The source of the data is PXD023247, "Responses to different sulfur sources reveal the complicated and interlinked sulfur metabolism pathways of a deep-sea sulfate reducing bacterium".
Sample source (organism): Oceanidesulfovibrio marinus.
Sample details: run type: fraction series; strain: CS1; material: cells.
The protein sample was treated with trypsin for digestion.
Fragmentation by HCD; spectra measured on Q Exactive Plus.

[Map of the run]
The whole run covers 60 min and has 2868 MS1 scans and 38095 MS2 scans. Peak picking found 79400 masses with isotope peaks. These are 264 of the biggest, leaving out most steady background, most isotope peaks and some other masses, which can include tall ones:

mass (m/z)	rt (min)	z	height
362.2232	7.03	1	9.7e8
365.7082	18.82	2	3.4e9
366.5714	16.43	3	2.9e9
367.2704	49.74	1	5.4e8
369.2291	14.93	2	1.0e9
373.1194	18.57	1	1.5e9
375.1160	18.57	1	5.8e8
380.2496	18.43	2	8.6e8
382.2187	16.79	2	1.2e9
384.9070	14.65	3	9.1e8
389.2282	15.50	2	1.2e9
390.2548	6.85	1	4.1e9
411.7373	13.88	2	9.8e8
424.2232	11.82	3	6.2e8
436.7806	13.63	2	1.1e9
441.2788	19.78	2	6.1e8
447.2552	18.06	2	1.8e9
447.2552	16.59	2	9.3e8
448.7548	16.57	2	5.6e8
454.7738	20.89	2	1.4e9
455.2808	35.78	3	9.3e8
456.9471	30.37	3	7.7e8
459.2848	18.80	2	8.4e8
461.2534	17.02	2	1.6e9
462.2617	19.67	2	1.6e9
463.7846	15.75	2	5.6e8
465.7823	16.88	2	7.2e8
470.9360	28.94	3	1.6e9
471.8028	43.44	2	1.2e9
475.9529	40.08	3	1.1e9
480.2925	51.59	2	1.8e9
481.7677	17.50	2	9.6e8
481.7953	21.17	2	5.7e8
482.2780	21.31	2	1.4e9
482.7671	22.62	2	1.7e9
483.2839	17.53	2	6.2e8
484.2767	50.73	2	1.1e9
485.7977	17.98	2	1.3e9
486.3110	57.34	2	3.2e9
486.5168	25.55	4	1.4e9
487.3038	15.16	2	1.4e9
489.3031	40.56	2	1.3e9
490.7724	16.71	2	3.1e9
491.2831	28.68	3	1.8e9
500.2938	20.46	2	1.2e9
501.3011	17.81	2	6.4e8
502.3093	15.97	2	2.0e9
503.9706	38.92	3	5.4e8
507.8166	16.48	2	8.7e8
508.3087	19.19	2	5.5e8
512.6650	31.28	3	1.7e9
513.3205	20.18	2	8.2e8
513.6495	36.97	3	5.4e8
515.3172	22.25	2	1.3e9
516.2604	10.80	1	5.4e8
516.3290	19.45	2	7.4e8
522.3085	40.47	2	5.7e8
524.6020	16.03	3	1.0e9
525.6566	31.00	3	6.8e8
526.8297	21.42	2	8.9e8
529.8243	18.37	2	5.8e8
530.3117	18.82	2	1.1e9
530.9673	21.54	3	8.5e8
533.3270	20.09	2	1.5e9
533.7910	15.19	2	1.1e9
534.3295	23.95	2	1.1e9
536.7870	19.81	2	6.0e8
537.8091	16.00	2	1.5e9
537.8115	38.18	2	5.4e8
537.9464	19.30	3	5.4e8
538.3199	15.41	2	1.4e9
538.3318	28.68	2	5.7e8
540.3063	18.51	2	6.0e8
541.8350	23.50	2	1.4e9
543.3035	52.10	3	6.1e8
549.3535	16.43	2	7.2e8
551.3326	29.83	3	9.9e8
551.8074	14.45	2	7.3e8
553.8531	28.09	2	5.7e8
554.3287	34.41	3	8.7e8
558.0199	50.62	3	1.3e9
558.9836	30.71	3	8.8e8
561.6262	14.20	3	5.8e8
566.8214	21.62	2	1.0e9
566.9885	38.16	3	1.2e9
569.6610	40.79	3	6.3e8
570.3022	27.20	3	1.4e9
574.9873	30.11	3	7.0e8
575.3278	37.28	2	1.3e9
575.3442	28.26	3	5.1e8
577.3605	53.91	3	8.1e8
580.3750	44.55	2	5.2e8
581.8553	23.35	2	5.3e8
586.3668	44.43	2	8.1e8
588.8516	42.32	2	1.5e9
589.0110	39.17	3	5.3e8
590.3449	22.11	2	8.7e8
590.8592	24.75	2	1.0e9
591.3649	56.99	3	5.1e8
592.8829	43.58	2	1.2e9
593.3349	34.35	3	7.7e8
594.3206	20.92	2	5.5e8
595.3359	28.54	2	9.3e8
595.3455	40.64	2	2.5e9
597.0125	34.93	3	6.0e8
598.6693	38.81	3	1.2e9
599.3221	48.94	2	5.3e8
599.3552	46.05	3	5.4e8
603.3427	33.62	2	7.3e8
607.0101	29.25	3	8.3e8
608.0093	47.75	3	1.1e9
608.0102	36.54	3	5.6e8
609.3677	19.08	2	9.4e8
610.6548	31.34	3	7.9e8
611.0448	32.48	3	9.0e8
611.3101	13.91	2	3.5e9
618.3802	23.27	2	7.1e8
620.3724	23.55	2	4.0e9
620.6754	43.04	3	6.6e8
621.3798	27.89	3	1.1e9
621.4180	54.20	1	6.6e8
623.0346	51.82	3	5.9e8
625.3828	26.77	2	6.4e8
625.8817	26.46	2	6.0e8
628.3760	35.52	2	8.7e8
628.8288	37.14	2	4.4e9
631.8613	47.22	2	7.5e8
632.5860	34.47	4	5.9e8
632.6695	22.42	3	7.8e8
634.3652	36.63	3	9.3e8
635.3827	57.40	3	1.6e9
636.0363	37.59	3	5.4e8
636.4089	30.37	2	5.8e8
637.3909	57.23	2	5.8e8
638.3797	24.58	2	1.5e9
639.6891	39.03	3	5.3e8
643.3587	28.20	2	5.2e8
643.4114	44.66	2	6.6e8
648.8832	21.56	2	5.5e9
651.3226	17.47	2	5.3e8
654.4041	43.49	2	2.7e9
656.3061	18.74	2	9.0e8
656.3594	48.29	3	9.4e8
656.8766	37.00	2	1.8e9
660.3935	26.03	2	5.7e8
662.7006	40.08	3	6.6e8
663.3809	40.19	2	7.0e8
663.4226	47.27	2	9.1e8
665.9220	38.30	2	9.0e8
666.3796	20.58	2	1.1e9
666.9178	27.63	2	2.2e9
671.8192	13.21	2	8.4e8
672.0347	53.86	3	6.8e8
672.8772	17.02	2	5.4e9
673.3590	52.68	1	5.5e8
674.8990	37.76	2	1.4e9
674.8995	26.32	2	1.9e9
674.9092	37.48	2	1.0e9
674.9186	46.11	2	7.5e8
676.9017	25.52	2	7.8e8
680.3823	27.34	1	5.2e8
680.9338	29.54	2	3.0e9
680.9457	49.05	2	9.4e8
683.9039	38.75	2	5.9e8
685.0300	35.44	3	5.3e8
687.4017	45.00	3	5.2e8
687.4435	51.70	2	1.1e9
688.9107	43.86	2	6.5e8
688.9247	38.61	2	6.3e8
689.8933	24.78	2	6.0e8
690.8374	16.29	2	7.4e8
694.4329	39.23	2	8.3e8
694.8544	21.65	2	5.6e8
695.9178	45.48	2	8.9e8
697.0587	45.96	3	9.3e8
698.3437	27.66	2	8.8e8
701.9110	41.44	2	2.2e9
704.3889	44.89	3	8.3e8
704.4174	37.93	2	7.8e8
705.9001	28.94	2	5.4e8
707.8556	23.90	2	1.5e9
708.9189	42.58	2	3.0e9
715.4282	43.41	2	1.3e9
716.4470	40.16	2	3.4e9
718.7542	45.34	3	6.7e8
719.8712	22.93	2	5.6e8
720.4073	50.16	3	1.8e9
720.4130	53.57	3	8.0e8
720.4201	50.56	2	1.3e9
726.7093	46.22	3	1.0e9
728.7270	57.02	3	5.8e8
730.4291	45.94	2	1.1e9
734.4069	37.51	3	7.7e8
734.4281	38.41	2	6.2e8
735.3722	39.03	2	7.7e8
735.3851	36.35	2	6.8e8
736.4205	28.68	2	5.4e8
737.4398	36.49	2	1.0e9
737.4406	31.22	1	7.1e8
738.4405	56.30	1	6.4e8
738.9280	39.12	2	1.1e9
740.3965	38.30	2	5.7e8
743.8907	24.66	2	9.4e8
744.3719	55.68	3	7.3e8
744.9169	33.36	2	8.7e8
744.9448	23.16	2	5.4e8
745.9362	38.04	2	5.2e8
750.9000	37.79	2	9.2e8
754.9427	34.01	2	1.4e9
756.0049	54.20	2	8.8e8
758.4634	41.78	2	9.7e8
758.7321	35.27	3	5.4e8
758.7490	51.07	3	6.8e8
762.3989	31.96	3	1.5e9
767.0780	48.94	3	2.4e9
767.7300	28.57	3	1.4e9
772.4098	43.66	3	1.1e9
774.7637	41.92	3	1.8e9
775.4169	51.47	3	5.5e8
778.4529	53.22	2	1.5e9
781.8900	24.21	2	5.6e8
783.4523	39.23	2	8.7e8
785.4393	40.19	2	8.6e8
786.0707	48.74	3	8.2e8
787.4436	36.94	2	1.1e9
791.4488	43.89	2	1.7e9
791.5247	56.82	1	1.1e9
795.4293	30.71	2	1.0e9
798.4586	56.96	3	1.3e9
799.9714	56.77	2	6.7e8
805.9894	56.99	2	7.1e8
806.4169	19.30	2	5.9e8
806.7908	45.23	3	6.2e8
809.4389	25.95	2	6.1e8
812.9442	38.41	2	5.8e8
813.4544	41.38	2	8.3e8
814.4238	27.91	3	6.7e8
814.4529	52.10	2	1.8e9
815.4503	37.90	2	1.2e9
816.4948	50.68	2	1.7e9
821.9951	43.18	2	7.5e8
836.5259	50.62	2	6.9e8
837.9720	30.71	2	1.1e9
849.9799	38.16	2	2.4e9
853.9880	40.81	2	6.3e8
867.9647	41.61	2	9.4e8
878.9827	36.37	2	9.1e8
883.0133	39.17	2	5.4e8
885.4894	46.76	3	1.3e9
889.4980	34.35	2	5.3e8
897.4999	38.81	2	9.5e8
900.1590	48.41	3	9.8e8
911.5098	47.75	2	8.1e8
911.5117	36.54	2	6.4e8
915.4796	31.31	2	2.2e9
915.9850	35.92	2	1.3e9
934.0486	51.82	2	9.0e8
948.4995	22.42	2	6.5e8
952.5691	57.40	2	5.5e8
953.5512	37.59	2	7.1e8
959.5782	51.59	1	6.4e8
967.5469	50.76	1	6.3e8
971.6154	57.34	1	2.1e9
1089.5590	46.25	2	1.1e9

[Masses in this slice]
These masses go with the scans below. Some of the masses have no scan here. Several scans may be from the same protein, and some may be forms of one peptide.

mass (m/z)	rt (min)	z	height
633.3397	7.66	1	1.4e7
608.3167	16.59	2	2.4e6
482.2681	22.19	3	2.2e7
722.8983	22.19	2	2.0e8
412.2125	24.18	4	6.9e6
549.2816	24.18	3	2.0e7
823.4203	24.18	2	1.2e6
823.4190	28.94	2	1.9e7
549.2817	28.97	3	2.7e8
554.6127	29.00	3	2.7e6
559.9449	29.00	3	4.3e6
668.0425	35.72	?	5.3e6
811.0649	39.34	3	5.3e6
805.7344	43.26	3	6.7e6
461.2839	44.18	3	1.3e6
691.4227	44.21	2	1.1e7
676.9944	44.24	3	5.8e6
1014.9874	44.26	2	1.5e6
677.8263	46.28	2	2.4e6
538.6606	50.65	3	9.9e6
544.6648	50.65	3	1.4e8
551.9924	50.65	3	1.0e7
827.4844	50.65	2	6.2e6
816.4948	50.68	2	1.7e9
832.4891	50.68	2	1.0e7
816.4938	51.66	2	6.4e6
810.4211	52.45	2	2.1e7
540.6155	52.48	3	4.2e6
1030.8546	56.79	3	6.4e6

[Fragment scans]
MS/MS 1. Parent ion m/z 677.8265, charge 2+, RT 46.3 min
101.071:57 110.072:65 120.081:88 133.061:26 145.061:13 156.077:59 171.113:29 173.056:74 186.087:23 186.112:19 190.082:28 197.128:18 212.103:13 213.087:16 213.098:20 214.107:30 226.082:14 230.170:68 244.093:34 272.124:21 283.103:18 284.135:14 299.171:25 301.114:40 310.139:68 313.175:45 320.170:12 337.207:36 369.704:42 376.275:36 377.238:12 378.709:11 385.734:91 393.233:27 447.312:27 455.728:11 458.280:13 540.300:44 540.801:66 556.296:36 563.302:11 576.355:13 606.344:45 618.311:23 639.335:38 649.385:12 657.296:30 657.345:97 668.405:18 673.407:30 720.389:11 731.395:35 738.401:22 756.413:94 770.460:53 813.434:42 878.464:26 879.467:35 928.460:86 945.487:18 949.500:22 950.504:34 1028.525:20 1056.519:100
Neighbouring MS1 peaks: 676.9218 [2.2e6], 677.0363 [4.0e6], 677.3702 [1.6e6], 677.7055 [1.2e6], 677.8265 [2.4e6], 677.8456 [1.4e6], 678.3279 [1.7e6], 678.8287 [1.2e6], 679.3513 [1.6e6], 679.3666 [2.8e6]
Top candidate: unassigned

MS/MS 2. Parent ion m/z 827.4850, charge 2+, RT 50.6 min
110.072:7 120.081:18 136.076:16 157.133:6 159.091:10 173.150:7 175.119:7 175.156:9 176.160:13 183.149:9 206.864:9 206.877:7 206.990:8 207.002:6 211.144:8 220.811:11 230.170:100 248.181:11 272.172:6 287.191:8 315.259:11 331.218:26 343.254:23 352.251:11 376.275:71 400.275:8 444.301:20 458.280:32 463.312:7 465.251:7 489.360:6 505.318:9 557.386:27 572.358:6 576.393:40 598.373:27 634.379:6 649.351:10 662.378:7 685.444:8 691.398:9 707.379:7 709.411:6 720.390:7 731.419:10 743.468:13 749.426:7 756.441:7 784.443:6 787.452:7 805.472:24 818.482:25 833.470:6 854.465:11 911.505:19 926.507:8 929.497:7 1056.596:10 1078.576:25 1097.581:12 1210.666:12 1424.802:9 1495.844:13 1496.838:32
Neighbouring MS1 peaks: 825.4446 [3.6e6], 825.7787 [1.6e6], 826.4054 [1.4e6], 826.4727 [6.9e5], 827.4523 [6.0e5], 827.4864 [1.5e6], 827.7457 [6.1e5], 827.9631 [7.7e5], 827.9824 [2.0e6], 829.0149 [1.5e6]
Top candidate: [TMT6plex]-TILWPTDLSK[TMT6plex], carrying a sodium ion in place of a proton (+21.982 Da) at an undetermined site
Confidence in the match: 90%
Protein: Universal stress protein (DQK91_15740, A0A6P1ZDY6)
Annotation: immonium W (159.091), cleaved tag (230.170), b(1) (331.218), y(1) (376.275), b(2) (444.301), y(2) (463.312), b(3) (557.386), y(3) (576.393), y(9)++ (662.378), b(4) (743.468), precursor-H2O++ (818.482), y(6) (911.505), b(7) (1078.576), y(7) (1097.581), y(8) (1210.666)

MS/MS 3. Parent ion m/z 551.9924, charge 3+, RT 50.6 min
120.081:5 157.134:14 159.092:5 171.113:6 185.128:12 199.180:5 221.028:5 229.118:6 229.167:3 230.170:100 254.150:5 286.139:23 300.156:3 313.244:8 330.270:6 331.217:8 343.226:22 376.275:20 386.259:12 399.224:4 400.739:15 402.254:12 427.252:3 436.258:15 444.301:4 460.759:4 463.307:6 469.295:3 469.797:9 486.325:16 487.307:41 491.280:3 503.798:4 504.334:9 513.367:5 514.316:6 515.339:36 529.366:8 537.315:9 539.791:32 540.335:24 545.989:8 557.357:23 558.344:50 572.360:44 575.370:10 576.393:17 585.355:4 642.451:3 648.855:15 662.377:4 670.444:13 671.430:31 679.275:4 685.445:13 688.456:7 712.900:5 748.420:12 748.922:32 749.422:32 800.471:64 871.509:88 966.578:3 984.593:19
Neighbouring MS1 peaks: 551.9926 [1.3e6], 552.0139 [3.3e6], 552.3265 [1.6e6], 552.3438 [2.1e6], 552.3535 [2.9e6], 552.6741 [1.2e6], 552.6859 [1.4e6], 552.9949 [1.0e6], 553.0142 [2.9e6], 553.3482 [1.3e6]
Top candidate: [TMT6plex]-TILWPTDLSK[TMT6plex], carrying a sodium ion in place of a proton (+21.982 Da) at an undetermined site
Confidence in the match: 40%
Protein: Universal stress protein (DQK91_15740, A0A6P1ZDY6), if the peptide is right
Annotation: immonium W (159.092), cleaved tag (230.170), b(1) (331.217), y(1) (376.275), b(2) (444.301), y(2) (463.307), precursor-H2O+++ (545.989), y(3) (576.393), y(9)++ (662.377)

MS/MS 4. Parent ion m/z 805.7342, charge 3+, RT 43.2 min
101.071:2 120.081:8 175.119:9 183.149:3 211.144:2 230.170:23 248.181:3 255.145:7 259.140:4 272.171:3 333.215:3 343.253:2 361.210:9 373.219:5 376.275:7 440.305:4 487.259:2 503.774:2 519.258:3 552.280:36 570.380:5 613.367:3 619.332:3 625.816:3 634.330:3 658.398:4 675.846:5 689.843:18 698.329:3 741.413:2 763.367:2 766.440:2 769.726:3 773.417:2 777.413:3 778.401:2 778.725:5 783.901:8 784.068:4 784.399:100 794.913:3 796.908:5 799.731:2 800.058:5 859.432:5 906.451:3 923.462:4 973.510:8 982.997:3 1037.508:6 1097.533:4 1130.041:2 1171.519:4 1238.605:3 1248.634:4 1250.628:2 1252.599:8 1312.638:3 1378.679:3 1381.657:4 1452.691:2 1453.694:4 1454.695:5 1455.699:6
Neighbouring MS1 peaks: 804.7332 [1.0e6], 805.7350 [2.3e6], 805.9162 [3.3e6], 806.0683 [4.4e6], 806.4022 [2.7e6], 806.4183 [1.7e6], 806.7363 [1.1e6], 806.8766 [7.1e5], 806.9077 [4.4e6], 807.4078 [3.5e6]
Top candidate: [TMT6plex]-MLRPTC[Carbamidomethyl]DFQPLEQFM[Oxidation]TR
Confidence in the match: 99%
Protein: Methyltransferase (E8L03_11155, A0ABX6NI92)
Annotation: immonium Q (101.071), immonium F (120.081), y(1) (175.119), cleaved tag (230.170), y(2)-NH3 (259.140), a(1) (333.215), b(1) (361.210), y(8)-CH4SO++ (487.259), y(8)++ (519.258), b(7)++ (552.280), b(3)-NH3 (613.367), b(8)++ (625.816), y(5)-CH4SO (634.330), b(9)++ (689.843), y(5) (698.329), y(6)-CH4SO (763.367), precursor-CH4SO+++ (784.399), b(11)++ (794.913), precursor-H2O+++ (799.731), precursor-NH3+++ (800.058), b(12)++ (859.432), b(13)++ (923.462), y(8)-CH4SO (973.510), y(8) (1037.508), y(10)-CH4SO (1248.634), b(8) (1250.628), y(10) (1312.638), b(9) (1378.679)

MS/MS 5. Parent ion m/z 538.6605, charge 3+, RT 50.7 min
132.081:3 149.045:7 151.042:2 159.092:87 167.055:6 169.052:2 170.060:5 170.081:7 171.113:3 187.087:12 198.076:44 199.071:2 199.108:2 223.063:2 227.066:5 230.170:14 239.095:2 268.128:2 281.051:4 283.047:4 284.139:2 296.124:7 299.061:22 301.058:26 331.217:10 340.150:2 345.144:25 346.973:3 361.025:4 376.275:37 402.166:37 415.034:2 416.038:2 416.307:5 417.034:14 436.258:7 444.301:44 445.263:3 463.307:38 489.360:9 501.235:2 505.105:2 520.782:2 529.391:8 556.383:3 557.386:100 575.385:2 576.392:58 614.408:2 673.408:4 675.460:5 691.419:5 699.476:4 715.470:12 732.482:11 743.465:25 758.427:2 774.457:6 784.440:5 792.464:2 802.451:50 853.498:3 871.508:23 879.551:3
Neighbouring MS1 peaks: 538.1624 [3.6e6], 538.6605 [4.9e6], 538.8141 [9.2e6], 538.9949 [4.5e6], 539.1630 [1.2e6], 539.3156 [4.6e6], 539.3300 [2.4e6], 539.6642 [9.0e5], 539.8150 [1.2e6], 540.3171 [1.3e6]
Top candidate: not identified

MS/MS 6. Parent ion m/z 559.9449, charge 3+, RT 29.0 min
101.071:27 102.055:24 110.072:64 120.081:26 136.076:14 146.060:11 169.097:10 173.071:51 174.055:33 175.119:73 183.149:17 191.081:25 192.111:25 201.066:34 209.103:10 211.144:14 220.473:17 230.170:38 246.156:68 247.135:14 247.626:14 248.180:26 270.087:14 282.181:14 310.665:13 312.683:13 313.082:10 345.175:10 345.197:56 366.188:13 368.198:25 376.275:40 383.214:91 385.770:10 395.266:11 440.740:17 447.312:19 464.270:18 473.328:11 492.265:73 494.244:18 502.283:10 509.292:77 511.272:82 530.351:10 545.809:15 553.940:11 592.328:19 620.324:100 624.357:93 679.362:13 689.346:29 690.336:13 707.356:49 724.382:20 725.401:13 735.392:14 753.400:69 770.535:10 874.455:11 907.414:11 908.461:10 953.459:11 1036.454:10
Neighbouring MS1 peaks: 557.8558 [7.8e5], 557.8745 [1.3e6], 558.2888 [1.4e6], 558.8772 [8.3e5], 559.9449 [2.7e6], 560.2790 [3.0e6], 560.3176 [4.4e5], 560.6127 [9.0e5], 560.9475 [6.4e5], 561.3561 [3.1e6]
Top candidate: [TMT6plex]-DFQSW[Dioxidation]ELQHAR
Confidence in the match: 90%
Protein: Universal stress protein (DQK91_15740, A0A6P1ZDY6)
Annotation: immonium Q (101.071), immonium E (102.055), immonium H (110.072), immonium F (120.081), y(1) (175.119), y(3)++ (192.111), int HA (209.103), cleaved tag (230.170), y(2) (246.156), y(4)-NH3++ (247.626), y(5)++ (312.683), b(1) (345.197), y(3)-NH3 (366.188), y(6)-H2O++ (368.198), y(3) (383.214), a(2) (464.270), b(2) (492.265), y(4)-NH3 (494.244), y(4) (511.272), precursor-H2O+++ (553.940), a(3) (592.328), b(3) (620.324), y(5) (624.357), a(4) (679.362), b(4)-H2O (689.346), b(4)-NH3 (690.336), b(4) (707.356), y(6)-H2O (735.392), y(6) (753.400), b(5)-H2O (907.414), y(7)-H2O (953.459), b(6)-H2O (1036.454)

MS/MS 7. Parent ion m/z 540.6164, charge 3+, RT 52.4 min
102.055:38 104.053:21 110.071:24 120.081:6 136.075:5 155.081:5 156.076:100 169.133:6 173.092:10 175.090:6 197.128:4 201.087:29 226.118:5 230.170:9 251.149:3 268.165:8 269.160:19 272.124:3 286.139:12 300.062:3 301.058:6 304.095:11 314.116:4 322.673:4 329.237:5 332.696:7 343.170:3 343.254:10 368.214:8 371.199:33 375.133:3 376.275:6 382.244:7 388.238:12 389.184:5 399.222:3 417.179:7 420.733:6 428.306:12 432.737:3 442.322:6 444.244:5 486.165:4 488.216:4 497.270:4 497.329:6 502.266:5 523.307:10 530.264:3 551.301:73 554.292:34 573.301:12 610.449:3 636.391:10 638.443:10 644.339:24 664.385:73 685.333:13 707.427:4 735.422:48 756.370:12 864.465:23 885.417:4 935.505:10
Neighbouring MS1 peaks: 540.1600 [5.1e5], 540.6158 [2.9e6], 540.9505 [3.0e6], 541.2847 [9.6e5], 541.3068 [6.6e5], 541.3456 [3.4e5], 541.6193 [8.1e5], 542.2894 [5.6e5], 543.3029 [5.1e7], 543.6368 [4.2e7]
Top candidate: [TMT6plex]-GTYLAEAMGDLIH
Confidence in the match: 99%
Protein: Universal stress protein (DQK91_15740, A0A6P1ZDY6)
Annotation: immonium E (102.055), immonium M (104.053), immonium H (110.071), immonium Y (136.075), y(1) (156.076), int AE-CO (173.092), int AE (201.087), cleaved tag (230.170), y(2)-H2O (251.149), y(2) (269.160), int AEA (272.124), int GDL (286.139), int MGD (304.095), y(6)++ (343.170), int AMGD (375.133), y(3) (382.244), b(2) (388.238), int GDLI (399.222), int MGDL (417.179), y(4) (497.270), a(3) (523.307), b(3) (551.301), y(5) (554.292), a(4) (636.391), b(4) (664.385), y(6) (685.333), a(5) (707.427), b(5) (735.422), y(7) (756.370), b(6) (864.465), y(8) (885.417), b(7) (935.505)

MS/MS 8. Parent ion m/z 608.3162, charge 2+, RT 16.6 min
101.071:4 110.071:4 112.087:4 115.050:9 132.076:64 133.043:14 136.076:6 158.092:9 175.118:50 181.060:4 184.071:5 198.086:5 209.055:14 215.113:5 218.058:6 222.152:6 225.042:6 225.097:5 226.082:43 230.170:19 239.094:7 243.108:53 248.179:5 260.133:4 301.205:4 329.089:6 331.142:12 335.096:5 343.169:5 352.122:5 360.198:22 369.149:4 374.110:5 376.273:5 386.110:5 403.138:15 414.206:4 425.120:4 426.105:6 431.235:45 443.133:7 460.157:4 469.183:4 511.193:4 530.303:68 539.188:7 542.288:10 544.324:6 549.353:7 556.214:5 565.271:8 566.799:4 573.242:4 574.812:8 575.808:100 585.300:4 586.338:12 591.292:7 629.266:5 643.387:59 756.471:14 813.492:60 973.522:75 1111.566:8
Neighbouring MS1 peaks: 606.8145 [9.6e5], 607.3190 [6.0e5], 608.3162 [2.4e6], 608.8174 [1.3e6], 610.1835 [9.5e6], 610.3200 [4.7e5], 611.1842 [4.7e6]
Top candidate: NQC[Carbamidomethyl]GLIVAGQR
Confidence in the match: 99%
Protein: Methyltransferase (E8L03_11155, A0ABX6NI92)
Annotation: immonium Q (101.071), immonium R-NH3 (112.087), immonium C(cam) (133.043), y(1)-NH3 (158.092), y(1) (175.118), a(2) (215.113), int C[Carbamidomethyl]G (218.058), b(2)-H2O (225.097), b(2)-NH3 (226.082), b(2) (243.108), int C[Carbamidomethyl]GL (331.142), y(3)-NH3 (343.169), y(3) (360.198), b(3)-NH3 (386.110), b(3) (403.138), y(4)-NH3 (414.206), y(4) (431.235), b(4)-NH3 (443.133), b(4) (460.157), y(5) (530.303), b(5)-NH3 (556.214), b(5) (573.242), y(6) (643.387), y(7) (756.471), y(8) (813.492), y(9) (973.522)

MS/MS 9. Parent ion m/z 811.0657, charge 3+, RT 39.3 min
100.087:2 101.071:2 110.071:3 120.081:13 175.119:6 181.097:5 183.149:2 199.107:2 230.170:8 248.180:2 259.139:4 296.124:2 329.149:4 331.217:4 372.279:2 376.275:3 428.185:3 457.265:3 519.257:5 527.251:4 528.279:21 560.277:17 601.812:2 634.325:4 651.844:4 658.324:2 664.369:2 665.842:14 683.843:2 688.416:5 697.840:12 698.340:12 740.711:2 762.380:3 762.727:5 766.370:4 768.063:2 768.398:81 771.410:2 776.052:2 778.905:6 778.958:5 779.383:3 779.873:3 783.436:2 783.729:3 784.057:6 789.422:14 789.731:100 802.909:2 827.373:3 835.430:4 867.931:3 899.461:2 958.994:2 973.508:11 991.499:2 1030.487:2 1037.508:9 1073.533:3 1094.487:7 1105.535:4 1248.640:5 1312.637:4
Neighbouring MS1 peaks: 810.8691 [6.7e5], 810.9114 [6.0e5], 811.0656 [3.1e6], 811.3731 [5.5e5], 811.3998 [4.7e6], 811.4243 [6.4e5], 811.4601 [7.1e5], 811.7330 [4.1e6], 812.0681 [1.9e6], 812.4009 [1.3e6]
Compared with scan 4, the neutral mass is about 15.99 Da heavier. Recurring here: scan 4's y(1), y(8), y(8)++ and y(10). Moved by the same mass, divided by the ion's charge: that scan's b(7)++ to 560.277, b(9)++ to 697.840, b(11)++ to 802.909.
Top candidate: [TMT6plex]-M[Oxidation]LRPTC[Carbamidomethyl]DFQPLEQFM[Oxidation]TR
Confidence in the match: 90%
Protein: Methyltransferase (E8L03_11155, A0ABX6NI92)
Annotation: immonium Q (101.071), immonium F (120.081), y(1) (175.119), cleaved tag (230.170), y(2)-NH3 (259.139), y(8)++ (519.257), b(7)++ (560.277), b(9)++ (697.840), b(9)++ isotope (698.340), precursor-CH4SO+++ (789.731), b(11)++ (802.909), y(6) (827.373), y(8)-CH4SO (973.508), y(8) (1037.508), y(10)-CH4SO (1248.640), y(10) (1312.637)

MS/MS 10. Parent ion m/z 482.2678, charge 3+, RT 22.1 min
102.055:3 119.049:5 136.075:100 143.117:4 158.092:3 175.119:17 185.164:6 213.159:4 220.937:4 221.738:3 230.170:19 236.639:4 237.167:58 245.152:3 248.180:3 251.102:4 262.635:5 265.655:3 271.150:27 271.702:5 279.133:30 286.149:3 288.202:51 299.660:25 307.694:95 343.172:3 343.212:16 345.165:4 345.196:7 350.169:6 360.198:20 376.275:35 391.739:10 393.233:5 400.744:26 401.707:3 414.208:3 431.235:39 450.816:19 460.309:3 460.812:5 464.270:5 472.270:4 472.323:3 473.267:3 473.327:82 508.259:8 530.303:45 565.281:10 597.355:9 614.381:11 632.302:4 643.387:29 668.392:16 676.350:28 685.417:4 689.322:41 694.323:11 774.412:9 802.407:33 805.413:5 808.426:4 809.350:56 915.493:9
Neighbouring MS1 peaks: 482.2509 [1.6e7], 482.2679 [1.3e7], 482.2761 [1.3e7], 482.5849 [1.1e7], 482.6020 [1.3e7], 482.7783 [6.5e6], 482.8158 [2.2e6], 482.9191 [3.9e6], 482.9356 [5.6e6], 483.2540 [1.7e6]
Relative to scan 8, this peptide measures about 229.16 Da heavier. Shared peaks include scan 8's y(1), y(3), y(4), y(5) and y(6). Moved by the same mass: that scan's b(2) to 472.270, b(3) to 632.302, b(4) to 689.322, b(5) to 802.407.
Top candidate: [TMT6plex]-NQC[Carbamidomethyl]GLIVAGQR
Confidence in the match: 99%
Protein: Methyltransferase (E8L03_11155, A0ABX6NI92)
Annotation: y(1)-NH3 (158.092), y(1) (175.119), cleaved tag (230.170), y(5)++ (265.655), y(2)-NH3 (286.149), y(3)-NH3 (343.172), y(3) (360.198), y(4)-NH3 (414.208), y(4) (431.235), b(2) (472.270), y(5) (530.303), b(3) (632.302), y(6) (643.387), b(4) (689.322), a(5) (774.412), b(5) (802.407), b(6) (915.493)

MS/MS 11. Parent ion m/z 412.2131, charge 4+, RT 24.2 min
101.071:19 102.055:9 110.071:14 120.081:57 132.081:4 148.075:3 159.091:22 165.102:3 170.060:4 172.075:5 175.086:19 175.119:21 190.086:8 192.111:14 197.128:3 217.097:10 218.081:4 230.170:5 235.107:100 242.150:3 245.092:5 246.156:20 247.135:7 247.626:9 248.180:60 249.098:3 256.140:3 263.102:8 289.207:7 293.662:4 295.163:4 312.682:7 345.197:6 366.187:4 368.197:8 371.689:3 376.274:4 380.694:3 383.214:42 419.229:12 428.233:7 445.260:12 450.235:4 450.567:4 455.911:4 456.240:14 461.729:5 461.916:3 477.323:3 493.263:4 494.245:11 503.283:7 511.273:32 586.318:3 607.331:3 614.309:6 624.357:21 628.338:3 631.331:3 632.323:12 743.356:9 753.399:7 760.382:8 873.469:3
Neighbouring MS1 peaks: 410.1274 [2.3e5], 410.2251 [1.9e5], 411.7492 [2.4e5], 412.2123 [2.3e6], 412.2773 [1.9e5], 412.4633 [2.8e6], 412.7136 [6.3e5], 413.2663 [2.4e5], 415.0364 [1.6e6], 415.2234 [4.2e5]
Compared with scan 6, this peptide measures about 31.99 Da lighter. Recurring here: scan 6's y(1), y(2), y(3), y(3)++, y(4), y(5), y(5)++ and y(6).
Top candidate: [TMT6plex]-DFQSWELQHAR
Confidence in the match: 99%
Protein: Universal stress protein (DQK91_15740, A0A6P1ZDY6)
Annotation: immonium Q (101.071), immonium E (102.055), immonium H (110.071), immonium F (120.081), immonium W (159.091), y(1) (175.119), y(3)++ (192.111), cleaved tag (230.170), int LQ (242.150), y(2) (246.156), y(4)-NH3++ (247.626), y(4)++ (256.140), y(5)++ (312.682), b(1) (345.197), y(3)-NH3 (366.187), y(6)-H2O++ (368.197), y(3) (383.214), y(7)-NH3++ (461.729), y(4)-H2O (493.263), y(4)-NH3 (494.245), y(4) (511.273), y(5)-NH3 (607.331), y(5) (624.357), y(6) (753.399)

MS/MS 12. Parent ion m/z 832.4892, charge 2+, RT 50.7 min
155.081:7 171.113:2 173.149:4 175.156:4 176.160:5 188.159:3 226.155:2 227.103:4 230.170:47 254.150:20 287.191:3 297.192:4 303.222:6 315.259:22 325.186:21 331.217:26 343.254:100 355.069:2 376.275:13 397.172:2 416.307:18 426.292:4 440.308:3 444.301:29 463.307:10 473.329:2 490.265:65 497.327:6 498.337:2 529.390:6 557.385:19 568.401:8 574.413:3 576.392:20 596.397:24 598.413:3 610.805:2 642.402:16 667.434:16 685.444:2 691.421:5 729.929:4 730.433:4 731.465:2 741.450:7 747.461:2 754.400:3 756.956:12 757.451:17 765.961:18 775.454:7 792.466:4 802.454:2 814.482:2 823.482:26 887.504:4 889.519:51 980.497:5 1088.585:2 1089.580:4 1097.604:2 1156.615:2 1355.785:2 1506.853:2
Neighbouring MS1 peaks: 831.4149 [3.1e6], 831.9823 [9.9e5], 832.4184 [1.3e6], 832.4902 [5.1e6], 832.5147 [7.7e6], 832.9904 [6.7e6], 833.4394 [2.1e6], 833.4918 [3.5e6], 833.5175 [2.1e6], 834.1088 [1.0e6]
Against scan 2, the neutral mass is about 10.01 Da heavier. Recurring here: scan 2's b(1), b(2), b(3), y(1), y(2) and y(3). Moved by the same mass: scan 2's b(7) to 1088.585.
Top candidate: [TMT6plex]-TILW[Dioxidation]PTDLSK[TMT6plex]
Confidence in the match: 90%
Protein: Universal stress protein (DQK91_15740, A0A6P1ZDY6)
Annotation: cleaved tag (230.170), a(1) (303.222), b(1) (331.217), y(1) (376.275), a(2) (416.307), b(2)-H2O (426.292), b(2) (444.301), y(2) (463.307), a(3) (529.390), b(3) (557.385), y(3) (576.392), y(4) (691.421), a(4) (747.461), b(4)-H2O (757.451), b(4) (775.454), y(5) (792.466), precursor-H2O++ (823.482), y(6) (889.519), b(7) (1088.585), y(7)-H2O (1089.580)

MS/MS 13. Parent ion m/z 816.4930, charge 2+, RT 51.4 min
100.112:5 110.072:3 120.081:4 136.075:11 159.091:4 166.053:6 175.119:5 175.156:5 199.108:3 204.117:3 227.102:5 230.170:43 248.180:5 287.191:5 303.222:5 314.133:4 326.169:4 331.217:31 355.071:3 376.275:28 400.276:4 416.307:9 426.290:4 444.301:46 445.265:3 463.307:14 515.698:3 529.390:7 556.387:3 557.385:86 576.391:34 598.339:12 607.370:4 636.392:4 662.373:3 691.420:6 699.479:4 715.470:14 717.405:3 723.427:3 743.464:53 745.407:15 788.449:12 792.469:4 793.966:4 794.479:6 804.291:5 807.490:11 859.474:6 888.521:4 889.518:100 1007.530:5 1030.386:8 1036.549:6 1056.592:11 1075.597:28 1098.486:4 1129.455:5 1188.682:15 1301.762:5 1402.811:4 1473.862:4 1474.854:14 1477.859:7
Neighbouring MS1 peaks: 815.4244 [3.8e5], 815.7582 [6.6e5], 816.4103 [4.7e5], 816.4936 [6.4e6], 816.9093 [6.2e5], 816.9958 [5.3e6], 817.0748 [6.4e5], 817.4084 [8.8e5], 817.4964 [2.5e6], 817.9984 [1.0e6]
Relative to scan 2, this peptide measures about 21.98 Da lighter. Shared peaks include scan 2's b(1), b(2), b(3), b(4), y(1), y(2) and y(3). Moved by the same mass: scan 2's b(7) to 1056.592, y(6) to 889.518, y(7) to 1075.597, y(8) to 1188.682.
Top candidate: [TMT6plex]-TILWPTDLSK[TMT6plex]
Confidence in the match: 99%
Protein: Universal stress protein (DQK91_15740, A0A6P1ZDY6)
Annotation: immonium W (159.091), int PT (199.108), cleaved tag (230.170), a(1) (303.222), int PTD (314.133), b(1) (331.217), y(1) (376.275), a(2) (416.307), b(2)-H2O (426.290), b(2) (444.301), y(6)++ (445.265), y(2) (463.307), a(3) (529.390), b(3) (557.385), y(3) (576.391), y(4) (691.420), a(4) (715.470), b(4) (743.464), y(5) (792.469), precursor-H2O++ (807.490), y(6) (889.518), b(7) (1056.592), y(7) (1075.597), y(8) (1188.682), y(9) (1301.762)

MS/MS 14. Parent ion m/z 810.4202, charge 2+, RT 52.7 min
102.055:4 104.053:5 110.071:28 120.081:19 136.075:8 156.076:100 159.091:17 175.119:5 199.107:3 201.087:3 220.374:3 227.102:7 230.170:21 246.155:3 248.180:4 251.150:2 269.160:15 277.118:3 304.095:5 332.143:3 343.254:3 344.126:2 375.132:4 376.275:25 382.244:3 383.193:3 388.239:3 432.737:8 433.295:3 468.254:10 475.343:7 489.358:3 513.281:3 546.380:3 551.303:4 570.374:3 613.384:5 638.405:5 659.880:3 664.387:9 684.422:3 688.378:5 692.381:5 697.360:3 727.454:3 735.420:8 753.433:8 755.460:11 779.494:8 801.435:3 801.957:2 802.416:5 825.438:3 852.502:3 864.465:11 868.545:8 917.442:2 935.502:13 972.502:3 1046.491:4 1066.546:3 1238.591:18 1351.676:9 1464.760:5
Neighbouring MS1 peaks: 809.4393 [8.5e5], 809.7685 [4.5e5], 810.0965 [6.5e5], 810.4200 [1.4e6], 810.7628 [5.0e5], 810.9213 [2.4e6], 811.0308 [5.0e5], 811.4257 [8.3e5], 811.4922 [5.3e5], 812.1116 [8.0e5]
Same neutral mass as scan 7, at another charge and at about the same time. Shared peaks include that scan's b(3), b(4), b(5), b(6), b(7), y(1), y(2) and y(3).
Top candidate: [TMT6plex]-GTYLAEAMGDLIH
Confidence in the match: 99%
Protein: Universal stress protein (DQK91_15740, A0A6P1ZDY6)
Annotation: immonium E (102.055), immonium M (104.053), immonium H (110.071), immonium Y (136.075), y(1) (156.076), int AE (201.087), cleaved tag (230.170), y(2)-H2O (251.150), y(2) (269.160), int MGD (304.095), int AMGD (375.132), y(3) (382.244), b(2) (388.239), b(3) (551.303), b(4) (664.387), b(5) (735.420), b(6) (864.465), b(7) (935.502), b(8) (1066.546), b(10) (1238.591), b(11) (1351.676), b(12) (1464.760)

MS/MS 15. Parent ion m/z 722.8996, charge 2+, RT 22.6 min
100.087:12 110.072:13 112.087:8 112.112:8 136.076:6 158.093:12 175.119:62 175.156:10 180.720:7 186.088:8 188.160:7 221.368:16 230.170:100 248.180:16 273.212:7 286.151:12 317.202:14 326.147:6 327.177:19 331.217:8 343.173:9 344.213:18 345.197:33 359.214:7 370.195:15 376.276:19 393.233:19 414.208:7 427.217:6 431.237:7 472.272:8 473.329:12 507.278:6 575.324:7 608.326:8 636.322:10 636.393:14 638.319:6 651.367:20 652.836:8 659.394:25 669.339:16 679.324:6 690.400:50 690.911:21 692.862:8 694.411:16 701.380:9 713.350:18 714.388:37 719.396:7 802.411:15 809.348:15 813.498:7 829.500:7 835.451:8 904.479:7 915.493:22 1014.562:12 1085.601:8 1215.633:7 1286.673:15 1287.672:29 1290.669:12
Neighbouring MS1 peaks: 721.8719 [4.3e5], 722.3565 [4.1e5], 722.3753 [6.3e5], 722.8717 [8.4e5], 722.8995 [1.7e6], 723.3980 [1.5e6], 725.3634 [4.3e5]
The same neutral mass as scan 10, in a different charge state and at about the same time. The peaks in common include scan 10's b(2), b(5), b(6), y(1) and y(4).
Top candidate: [TMT6plex]-NQC[Carbamidomethyl]GLIVAGQR
Confidence in the match: 99%
Protein: Methyltransferase (E8L03_11155, A0ABX6NI92)
Annotation: immonium R-NH3 (112.087), y(1)-NH3 (158.093), y(1) (175.119), cleaved tag (230.170), y(2)-NH3 (286.151), y(3)-NH3 (343.173), b(1) (344.213), y(4)-NH3 (414.208), y(4) (431.237), b(2) (472.272), precursor-NH3++ (714.388), b(5) (802.411), y(8) (813.498), b(6) (915.493), b(7) (1014.562), b(8) (1085.601)

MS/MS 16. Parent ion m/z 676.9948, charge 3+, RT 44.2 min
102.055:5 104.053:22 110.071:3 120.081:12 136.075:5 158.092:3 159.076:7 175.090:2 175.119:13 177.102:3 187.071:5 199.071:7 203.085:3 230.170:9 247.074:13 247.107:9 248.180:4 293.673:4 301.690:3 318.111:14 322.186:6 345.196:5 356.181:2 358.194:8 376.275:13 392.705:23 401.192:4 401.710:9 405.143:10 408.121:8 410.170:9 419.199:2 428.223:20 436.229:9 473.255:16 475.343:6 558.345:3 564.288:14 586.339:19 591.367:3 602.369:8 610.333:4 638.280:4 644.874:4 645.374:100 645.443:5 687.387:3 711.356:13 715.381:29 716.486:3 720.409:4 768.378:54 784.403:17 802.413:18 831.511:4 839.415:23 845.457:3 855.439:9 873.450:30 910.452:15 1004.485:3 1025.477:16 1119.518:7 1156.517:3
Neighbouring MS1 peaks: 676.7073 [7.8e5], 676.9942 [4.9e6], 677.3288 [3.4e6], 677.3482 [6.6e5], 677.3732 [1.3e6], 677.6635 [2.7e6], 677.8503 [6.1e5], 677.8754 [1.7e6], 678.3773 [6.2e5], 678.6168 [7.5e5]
Top candidate: [TMT6plex]-DQLESAMDAAGFQNFR
Confidence in the match: 99%
Protein: Methyltransferase (E8L03_11155, A0ABX6NI92)
Annotation: immonium E (102.055), immonium M (104.053), immonium F (120.081), y(1)-NH3 (158.092), int SA (159.076), int AM-CO (175.090), y(1) (175.119), int DA (187.071), int AM (203.085), cleaved tag (230.170), int MD (247.074), int AMD (318.111), y(2) (322.186), b(1) (345.196), y(5)++ (356.181), int SAMD (405.143), y(3)-NH3 (419.199), y(3) (436.229), b(2) (473.255), a(3) (558.345), y(4) (564.288), b(3) (586.339), a(4) (687.387), y(5) (711.356), b(4) (715.381), y(6) (768.378), b(5)-H2O (784.403), b(5) (802.413), y(7) (839.415), a(6) (845.457), b(6)-H2O (855.439), b(6) (873.450), y(8) (910.452), b(7) (1004.485), y(9) (1025.477), b(8) (1119.518), y(10) (1156.517)

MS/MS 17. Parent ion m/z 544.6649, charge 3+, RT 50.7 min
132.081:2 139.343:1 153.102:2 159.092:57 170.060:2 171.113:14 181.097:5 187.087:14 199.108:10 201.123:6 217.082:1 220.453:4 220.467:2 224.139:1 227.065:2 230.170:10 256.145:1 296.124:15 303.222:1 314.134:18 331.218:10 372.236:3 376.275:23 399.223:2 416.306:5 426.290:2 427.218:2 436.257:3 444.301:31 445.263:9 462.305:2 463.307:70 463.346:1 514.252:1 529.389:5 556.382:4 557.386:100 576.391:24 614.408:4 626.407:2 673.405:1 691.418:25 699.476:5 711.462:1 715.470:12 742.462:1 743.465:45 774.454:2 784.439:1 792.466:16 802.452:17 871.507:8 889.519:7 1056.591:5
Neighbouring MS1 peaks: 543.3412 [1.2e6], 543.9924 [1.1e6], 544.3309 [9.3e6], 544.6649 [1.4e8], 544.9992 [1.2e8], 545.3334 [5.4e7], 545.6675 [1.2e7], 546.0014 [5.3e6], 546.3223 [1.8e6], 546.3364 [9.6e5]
Same neutral mass as scan 13, at another charge. Shared peaks include scan 13's b(7), y(1), y(2), y(3), y(4), y(5), y(6) and y(6)++.
Top candidate: [TMT6plex]-TILWPTDLSK[TMT6plex]
Confidence in the match: 99%
Protein: Universal stress protein (DQK91_15740, A0A6P1ZDY6)
Annotation: immonium W (159.092), int PT-CO (171.113), int PT-H2O (181.097), int PT (199.108), int LS (201.123), int TD (217.082), cleaved tag (230.170), int PTD-H2O (296.124), a(1) (303.222), int PTD (314.134), b(1) (331.218), y(1) (376.275), a(2) (416.306), b(2)-H2O (426.290), int PTDL (427.218), y(6)-H2O++ (436.257), b(2) (444.301), y(6)++ (445.263), y(2) (463.307), int PTDLS (514.252), a(3) (529.389), b(3) (557.386), y(3) (576.391), y(4)-H2O (673.405), y(4) (691.418), a(4) (715.470), b(4) (743.465), y(5)-H2O (774.454), y(5) (792.466), y(6)-H2O (871.507), y(6) (889.519), b(7) (1056.591)

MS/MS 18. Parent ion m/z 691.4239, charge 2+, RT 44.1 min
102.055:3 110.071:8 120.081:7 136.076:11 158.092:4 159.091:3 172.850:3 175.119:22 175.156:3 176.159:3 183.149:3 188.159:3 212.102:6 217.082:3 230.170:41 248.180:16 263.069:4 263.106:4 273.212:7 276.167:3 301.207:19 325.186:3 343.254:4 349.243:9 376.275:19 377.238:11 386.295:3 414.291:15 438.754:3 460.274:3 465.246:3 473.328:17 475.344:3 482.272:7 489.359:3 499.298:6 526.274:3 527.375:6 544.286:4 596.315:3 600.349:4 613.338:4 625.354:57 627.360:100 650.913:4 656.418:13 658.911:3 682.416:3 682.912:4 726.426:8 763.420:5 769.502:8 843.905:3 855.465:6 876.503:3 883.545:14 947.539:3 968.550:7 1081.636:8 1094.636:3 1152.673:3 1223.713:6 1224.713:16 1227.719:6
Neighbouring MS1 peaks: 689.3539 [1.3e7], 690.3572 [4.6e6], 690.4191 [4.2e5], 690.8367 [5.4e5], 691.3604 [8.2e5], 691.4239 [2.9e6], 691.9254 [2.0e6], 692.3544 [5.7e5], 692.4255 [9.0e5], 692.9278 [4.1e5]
Top candidate: [TMT6plex]-ALLELNPNLR
Confidence in the match: 99%
Protein: Methyltransferase (E8L03_11155, A0ABX6NI92)
Annotation: immonium E (102.055), y(1)-NH3 (158.092), y(1) (175.119), cleaved tag (230.170), a(1) (273.212), b(1) (301.207), int LNP (325.186), a(2) (386.295), b(2) (414.291), y(4)-NH3 (482.272), y(4) (499.298), b(3) (527.375), y(5)-NH3 (596.315), y(5) (613.338), b(4) (656.418), precursor-H2O++ (682.416), precursor-NH3++ (682.912), y(6) (726.426), b(5) (769.502), y(7) (855.465), b(6) (883.545), y(8) (968.550), y(9) (1081.636), b(8) (1094.636)

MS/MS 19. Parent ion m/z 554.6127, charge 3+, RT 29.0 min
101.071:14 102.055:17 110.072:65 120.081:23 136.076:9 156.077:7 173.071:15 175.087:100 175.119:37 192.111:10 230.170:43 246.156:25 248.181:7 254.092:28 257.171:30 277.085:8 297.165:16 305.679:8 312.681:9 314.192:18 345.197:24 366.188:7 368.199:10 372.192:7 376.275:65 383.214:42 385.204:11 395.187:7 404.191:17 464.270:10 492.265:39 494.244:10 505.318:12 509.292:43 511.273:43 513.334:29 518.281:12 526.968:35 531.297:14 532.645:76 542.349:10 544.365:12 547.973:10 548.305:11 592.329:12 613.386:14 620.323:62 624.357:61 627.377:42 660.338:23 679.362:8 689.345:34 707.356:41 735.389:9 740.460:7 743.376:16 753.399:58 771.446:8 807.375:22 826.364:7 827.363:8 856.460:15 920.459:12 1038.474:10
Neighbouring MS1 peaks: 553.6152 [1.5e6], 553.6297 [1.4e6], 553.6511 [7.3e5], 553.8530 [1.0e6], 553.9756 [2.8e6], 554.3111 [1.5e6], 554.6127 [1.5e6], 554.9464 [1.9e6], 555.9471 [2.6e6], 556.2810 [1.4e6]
Compared with scan 11, this peptide measures about 15.99 Da heavier. The peaks in common include scan 11's y(1), y(2), y(3), y(3)++, y(4), y(5), y(5)++ and y(6).
Top candidate: [TMT6plex]-DFQSW[Oxidation]ELQHAR
Confidence in the match: 75%
Protein: Universal stress protein (DQK91_15740, A0A6P1ZDY6), if the peptide is right
Annotation: immonium Q (101.071), immonium E (102.055), immonium H (110.072), immonium F (120.081), y(1) (175.119), y(3)++ (192.111), cleaved tag (230.170), y(2) (246.156), y(5)++ (312.681), b(1) (345.197), y(3)-NH3 (366.188), y(6)-H2O++ (368.199), y(3) (383.214), a(2) (464.270), b(2) (492.265), y(4)-NH3 (494.244), y(4) (511.273), a(3) (592.329), b(3) (620.323), y(5) (624.357), a(4) (679.362), b(4)-H2O (689.345), b(4) (707.356), y(6)-H2O (735.389), y(6) (753.399), b(6) (1038.474)

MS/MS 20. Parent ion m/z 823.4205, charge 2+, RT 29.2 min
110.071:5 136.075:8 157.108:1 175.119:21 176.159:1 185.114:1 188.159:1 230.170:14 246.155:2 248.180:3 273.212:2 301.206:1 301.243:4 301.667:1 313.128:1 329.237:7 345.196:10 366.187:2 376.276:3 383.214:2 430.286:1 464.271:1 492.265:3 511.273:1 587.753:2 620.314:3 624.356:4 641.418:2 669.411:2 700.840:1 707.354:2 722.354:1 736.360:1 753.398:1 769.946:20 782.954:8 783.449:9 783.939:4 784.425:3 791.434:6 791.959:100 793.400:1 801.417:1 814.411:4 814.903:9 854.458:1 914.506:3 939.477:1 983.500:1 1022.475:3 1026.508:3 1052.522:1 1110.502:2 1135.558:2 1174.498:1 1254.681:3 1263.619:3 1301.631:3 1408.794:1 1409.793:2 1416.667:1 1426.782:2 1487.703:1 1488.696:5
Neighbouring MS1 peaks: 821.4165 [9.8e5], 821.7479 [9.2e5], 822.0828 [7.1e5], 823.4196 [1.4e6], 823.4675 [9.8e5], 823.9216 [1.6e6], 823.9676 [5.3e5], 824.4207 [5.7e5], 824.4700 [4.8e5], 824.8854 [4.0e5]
The same neutral mass as scan 11, at another charge, but 5 min later. Shared peaks include scan 11's b(1), y(1), y(2), y(3), y(4), y(5) and y(6).
Top candidate: [TMT6plex]-DFQSWELQHAR
Confidence in the match: 99%
Protein: Universal stress protein (DQK91_15740, A0A6P1ZDY6)
Annotation: immonium H (110.071), y(1)-H2O (157.108), y(1) (175.119), cleaved tag (230.170), y(2) (246.155), b(1) (345.196), y(3)-NH3 (366.187), y(3) (383.214), a(2) (464.271), b(2) (492.265), y(4) (511.273), y(5) (624.356), b(9)++ (700.840), b(4) (707.354), b(10)++ (736.360), y(6) (753.398), precursor-H2O++ (814.411), precursor-NH3++ (814.903), y(7) (939.477), b(6) (1022.475), y(8) (1026.508), b(7) (1135.558), b(8) (1263.619), y(10) (1301.631)

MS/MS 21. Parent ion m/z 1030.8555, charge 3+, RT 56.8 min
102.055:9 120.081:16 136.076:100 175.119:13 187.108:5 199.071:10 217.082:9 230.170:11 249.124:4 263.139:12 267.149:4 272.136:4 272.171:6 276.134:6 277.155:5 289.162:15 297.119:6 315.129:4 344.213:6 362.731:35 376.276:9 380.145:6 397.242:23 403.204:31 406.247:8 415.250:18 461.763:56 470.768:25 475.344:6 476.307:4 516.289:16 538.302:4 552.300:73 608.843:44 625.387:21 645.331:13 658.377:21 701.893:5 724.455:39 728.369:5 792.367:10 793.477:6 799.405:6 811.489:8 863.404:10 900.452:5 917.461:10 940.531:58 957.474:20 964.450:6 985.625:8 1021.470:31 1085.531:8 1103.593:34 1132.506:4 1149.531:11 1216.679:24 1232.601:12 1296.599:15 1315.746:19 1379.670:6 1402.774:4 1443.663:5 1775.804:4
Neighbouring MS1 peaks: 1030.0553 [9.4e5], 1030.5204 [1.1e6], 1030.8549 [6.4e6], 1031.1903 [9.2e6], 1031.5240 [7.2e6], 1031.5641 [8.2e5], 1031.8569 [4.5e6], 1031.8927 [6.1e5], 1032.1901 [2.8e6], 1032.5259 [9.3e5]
Top candidate: [TMT6plex]-NAPLVSEYLVSGSTFFQGTAM[Oxidation]ELNNR
Confidence in the match: 99%
Protein: Methyltransferase (E8L03_11155, A0ABX6NI92)
Annotation: immonium E (102.055), immonium F (120.081), immonium Y (136.076), y(1) (175.119), int VS (187.108), int SE-H2O (199.071), int SE (217.082), cleaved tag (230.170), int TF (249.124), y(2)-NH3 (272.136), int FQ (276.134), int YL (277.155), y(2) (289.162), b(1) (344.213), int SEY (380.145), b(2)-H2O (397.242), y(3) (403.204), b(2) (415.250), y(4) (516.289), b(4) (625.387), y(5) (645.331), b(5) (724.455), y(6)-CH4SO (728.369), y(6) (792.367), b(6)-H2O (793.477), y(7)-CH4SO (799.405), b(6) (811.489), y(7) (863.404), y(8)-CH4SO (900.452), b(7) (940.531), y(9)-CH4SO (957.474), y(8) (964.450), y(9) (1021.470), y(10)-CH4SO (1085.531), b(8) (1103.593), y(10)-NH3 (1132.506), y(10) (1149.531), b(9) (1216.679), y(11)-CH4SO (1232.601), y(11) (1296.599), b(10) (1315.746), y(12)-CH4SO (1379.670), b(11) (1402.774), y(12) (1443.663), y(16) (1775.804)

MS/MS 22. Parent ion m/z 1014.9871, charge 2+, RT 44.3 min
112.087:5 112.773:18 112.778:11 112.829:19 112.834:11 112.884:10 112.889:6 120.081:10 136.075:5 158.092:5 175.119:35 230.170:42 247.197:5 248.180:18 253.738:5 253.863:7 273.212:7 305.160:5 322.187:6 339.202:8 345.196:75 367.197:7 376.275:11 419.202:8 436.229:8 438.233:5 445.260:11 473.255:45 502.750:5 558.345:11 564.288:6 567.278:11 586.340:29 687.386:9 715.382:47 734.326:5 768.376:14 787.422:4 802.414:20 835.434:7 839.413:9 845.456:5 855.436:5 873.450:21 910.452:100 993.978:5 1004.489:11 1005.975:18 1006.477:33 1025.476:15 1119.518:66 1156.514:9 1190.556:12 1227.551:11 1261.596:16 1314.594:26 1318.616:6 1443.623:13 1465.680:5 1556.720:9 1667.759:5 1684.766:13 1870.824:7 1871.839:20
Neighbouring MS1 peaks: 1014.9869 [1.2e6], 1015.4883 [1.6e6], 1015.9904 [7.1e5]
The same neutral mass as scan 16, at another charge and at about the same time. Recurring here: scan 16's y(2), y(3), y(4), y(6), y(7), y(8), y(9) and y(10).
Top candidate: [TMT6plex]-DQLESAMDAAGFQNFR
Confidence in the match: 99%
Protein: Methyltransferase (E8L03_11155, A0ABX6NI92)
Annotation: immonium R-NH3 (112.087), immonium F (120.081), y(1)-NH3 (158.092), y(1) (175.119), cleaved tag (230.170), y(2)-NH3 (305.160), y(2) (322.187), b(1) (345.196), y(3)-NH3 (419.202), y(3) (436.229), a(2) (445.260), b(2) (473.255), a(3) (558.345), y(4) (564.288), b(3) (586.340), a(4) (687.386), b(4) (715.382), y(6) (768.376), b(5) (802.414), y(7) (839.413), a(6) (845.456), b(6)-H2O (855.436), b(6) (873.450), y(8) (910.452), b(7) (1004.489), precursor-H2O++ (1005.975), precursor-NH3++ (1006.477), y(9) (1025.476), b(8) (1119.518), y(10) (1156.514), b(9) (1190.556), y(11) (1227.551), b(10) (1261.596), y(12) (1314.594), b(11) (1318.616), y(13) (1443.623), b(12) (1465.680), y(14) (1556.720), y(15)-NH3 (1667.759), y(15) (1684.766)

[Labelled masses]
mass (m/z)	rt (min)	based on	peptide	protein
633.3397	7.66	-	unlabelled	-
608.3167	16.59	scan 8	NQC[Carbamidomethyl]GLIVAGQR	Methyltransferase (A0ABX6NI92)
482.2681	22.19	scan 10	[TMT6plex]-NQC[Carbamidomethyl]GLIVAGQR	Methyltransferase (A0ABX6NI92)
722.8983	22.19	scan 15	[TMT6plex]-NQC[Carbamidomethyl]GLIVAGQR	Methyltransferase (A0ABX6NI92)
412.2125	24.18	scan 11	[TMT6plex]-DFQSWELQHAR	Universal stress protein (A0A6P1ZDY6)
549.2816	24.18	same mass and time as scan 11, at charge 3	[TMT6plex]-DFQSWELQHAR	Universal stress protein (A0A6P1ZDY6)
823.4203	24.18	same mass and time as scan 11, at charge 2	[TMT6plex]-DFQSWELQHAR	Universal stress protein (A0A6P1ZDY6)
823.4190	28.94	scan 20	[TMT6plex]-DFQSWELQHAR	Universal stress protein (A0A6P1ZDY6)
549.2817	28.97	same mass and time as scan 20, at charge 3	[TMT6plex]-DFQSWELQHAR	Universal stress protein (A0A6P1ZDY6)
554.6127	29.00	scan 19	[TMT6plex]-DFQSW[Oxidation]ELQHAR (uncertain)	Universal stress protein (A0A6P1ZDY6), if the peptide is right
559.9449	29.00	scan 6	[TMT6plex]-DFQSW[Dioxidation]ELQHAR	Universal stress protein (A0A6P1ZDY6)
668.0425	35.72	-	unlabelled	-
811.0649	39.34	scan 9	[TMT6plex]-M[Oxidation]LRPTC[Carbamidomethyl]DFQPLEQFM[Oxidation]TR	Methyltransferase (A0ABX6NI92)
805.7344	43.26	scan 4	[TMT6plex]-MLRPTC[Carbamidomethyl]DFQPLEQFM[Oxidation]TR	Methyltransferase (A0ABX6NI92)
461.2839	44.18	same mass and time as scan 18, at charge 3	[TMT6plex]-ALLELNPNLR	Methyltransferase (A0ABX6NI92)
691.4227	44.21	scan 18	[TMT6plex]-ALLELNPNLR	Methyltransferase (A0ABX6NI92)
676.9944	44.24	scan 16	[TMT6plex]-DQLESAMDAAGFQNFR	Methyltransferase (A0ABX6NI92)
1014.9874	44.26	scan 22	[TMT6plex]-DQLESAMDAAGFQNFR	Methyltransferase (A0ABX6NI92)
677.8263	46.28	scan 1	unlabelled	-
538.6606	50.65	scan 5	unlabelled	-
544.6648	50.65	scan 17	[TMT6plex]-TILWPTDLSK[TMT6plex]	Universal stress protein (A0A6P1ZDY6)
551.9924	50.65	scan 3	[TMT6plex]-TILWPTDLSK[TMT6plex] + a sodium ion in place of a proton (+21.982 Da) (site open) (only a guess)	Universal stress protein (A0A6P1ZDY6), if the peptide is right
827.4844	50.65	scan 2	[TMT6plex]-TILWPTDLSK[TMT6plex] + a sodium ion in place of a proton (+21.982 Da) (site open)	Universal stress protein (A0A6P1ZDY6)
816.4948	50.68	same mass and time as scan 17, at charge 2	[TMT6plex]-TILWPTDLSK[TMT6plex]	Universal stress protein (A0A6P1ZDY6)
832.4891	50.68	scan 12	[TMT6plex]-TILW[Dioxidation]PTDLSK[TMT6plex]	Universal stress protein (A0A6P1ZDY6)
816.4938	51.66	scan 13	[TMT6plex]-TILWPTDLSK[TMT6plex]	Universal stress protein (A0A6P1ZDY6)
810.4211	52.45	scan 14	[TMT6plex]-GTYLAEAMGDLIH	Universal stress protein (A0A6P1ZDY6)
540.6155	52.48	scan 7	[TMT6plex]-GTYLAEAMGDLIH	Universal stress protein (A0A6P1ZDY6)
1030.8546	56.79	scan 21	[TMT6plex]-NAPLVSEYLVSGSTFFQGTAM[Oxidation]ELNNR	Methyltransferase (A0ABX6NI92)

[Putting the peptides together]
- Scans 2, 6, 7, 11, 12, 13, 14, 17 and 20: 3 peptides of Universal stress protein (DQK91_15740, A0A6P1ZDY6). These scans cover residues 5-14, 61-71 and 127-139 of its 155 residues. Scans 3 and 19 may belong here too.
- Scans 4, 8, 9, 10, 15, 16, 18, 21 and 22: 5 peptides of Methyltransferase (E8L03_11155, A0ABX6NI92). These scans cover residues 1-17, 79-104, 181-190, 302-317 and 324-334 of its 335 residues.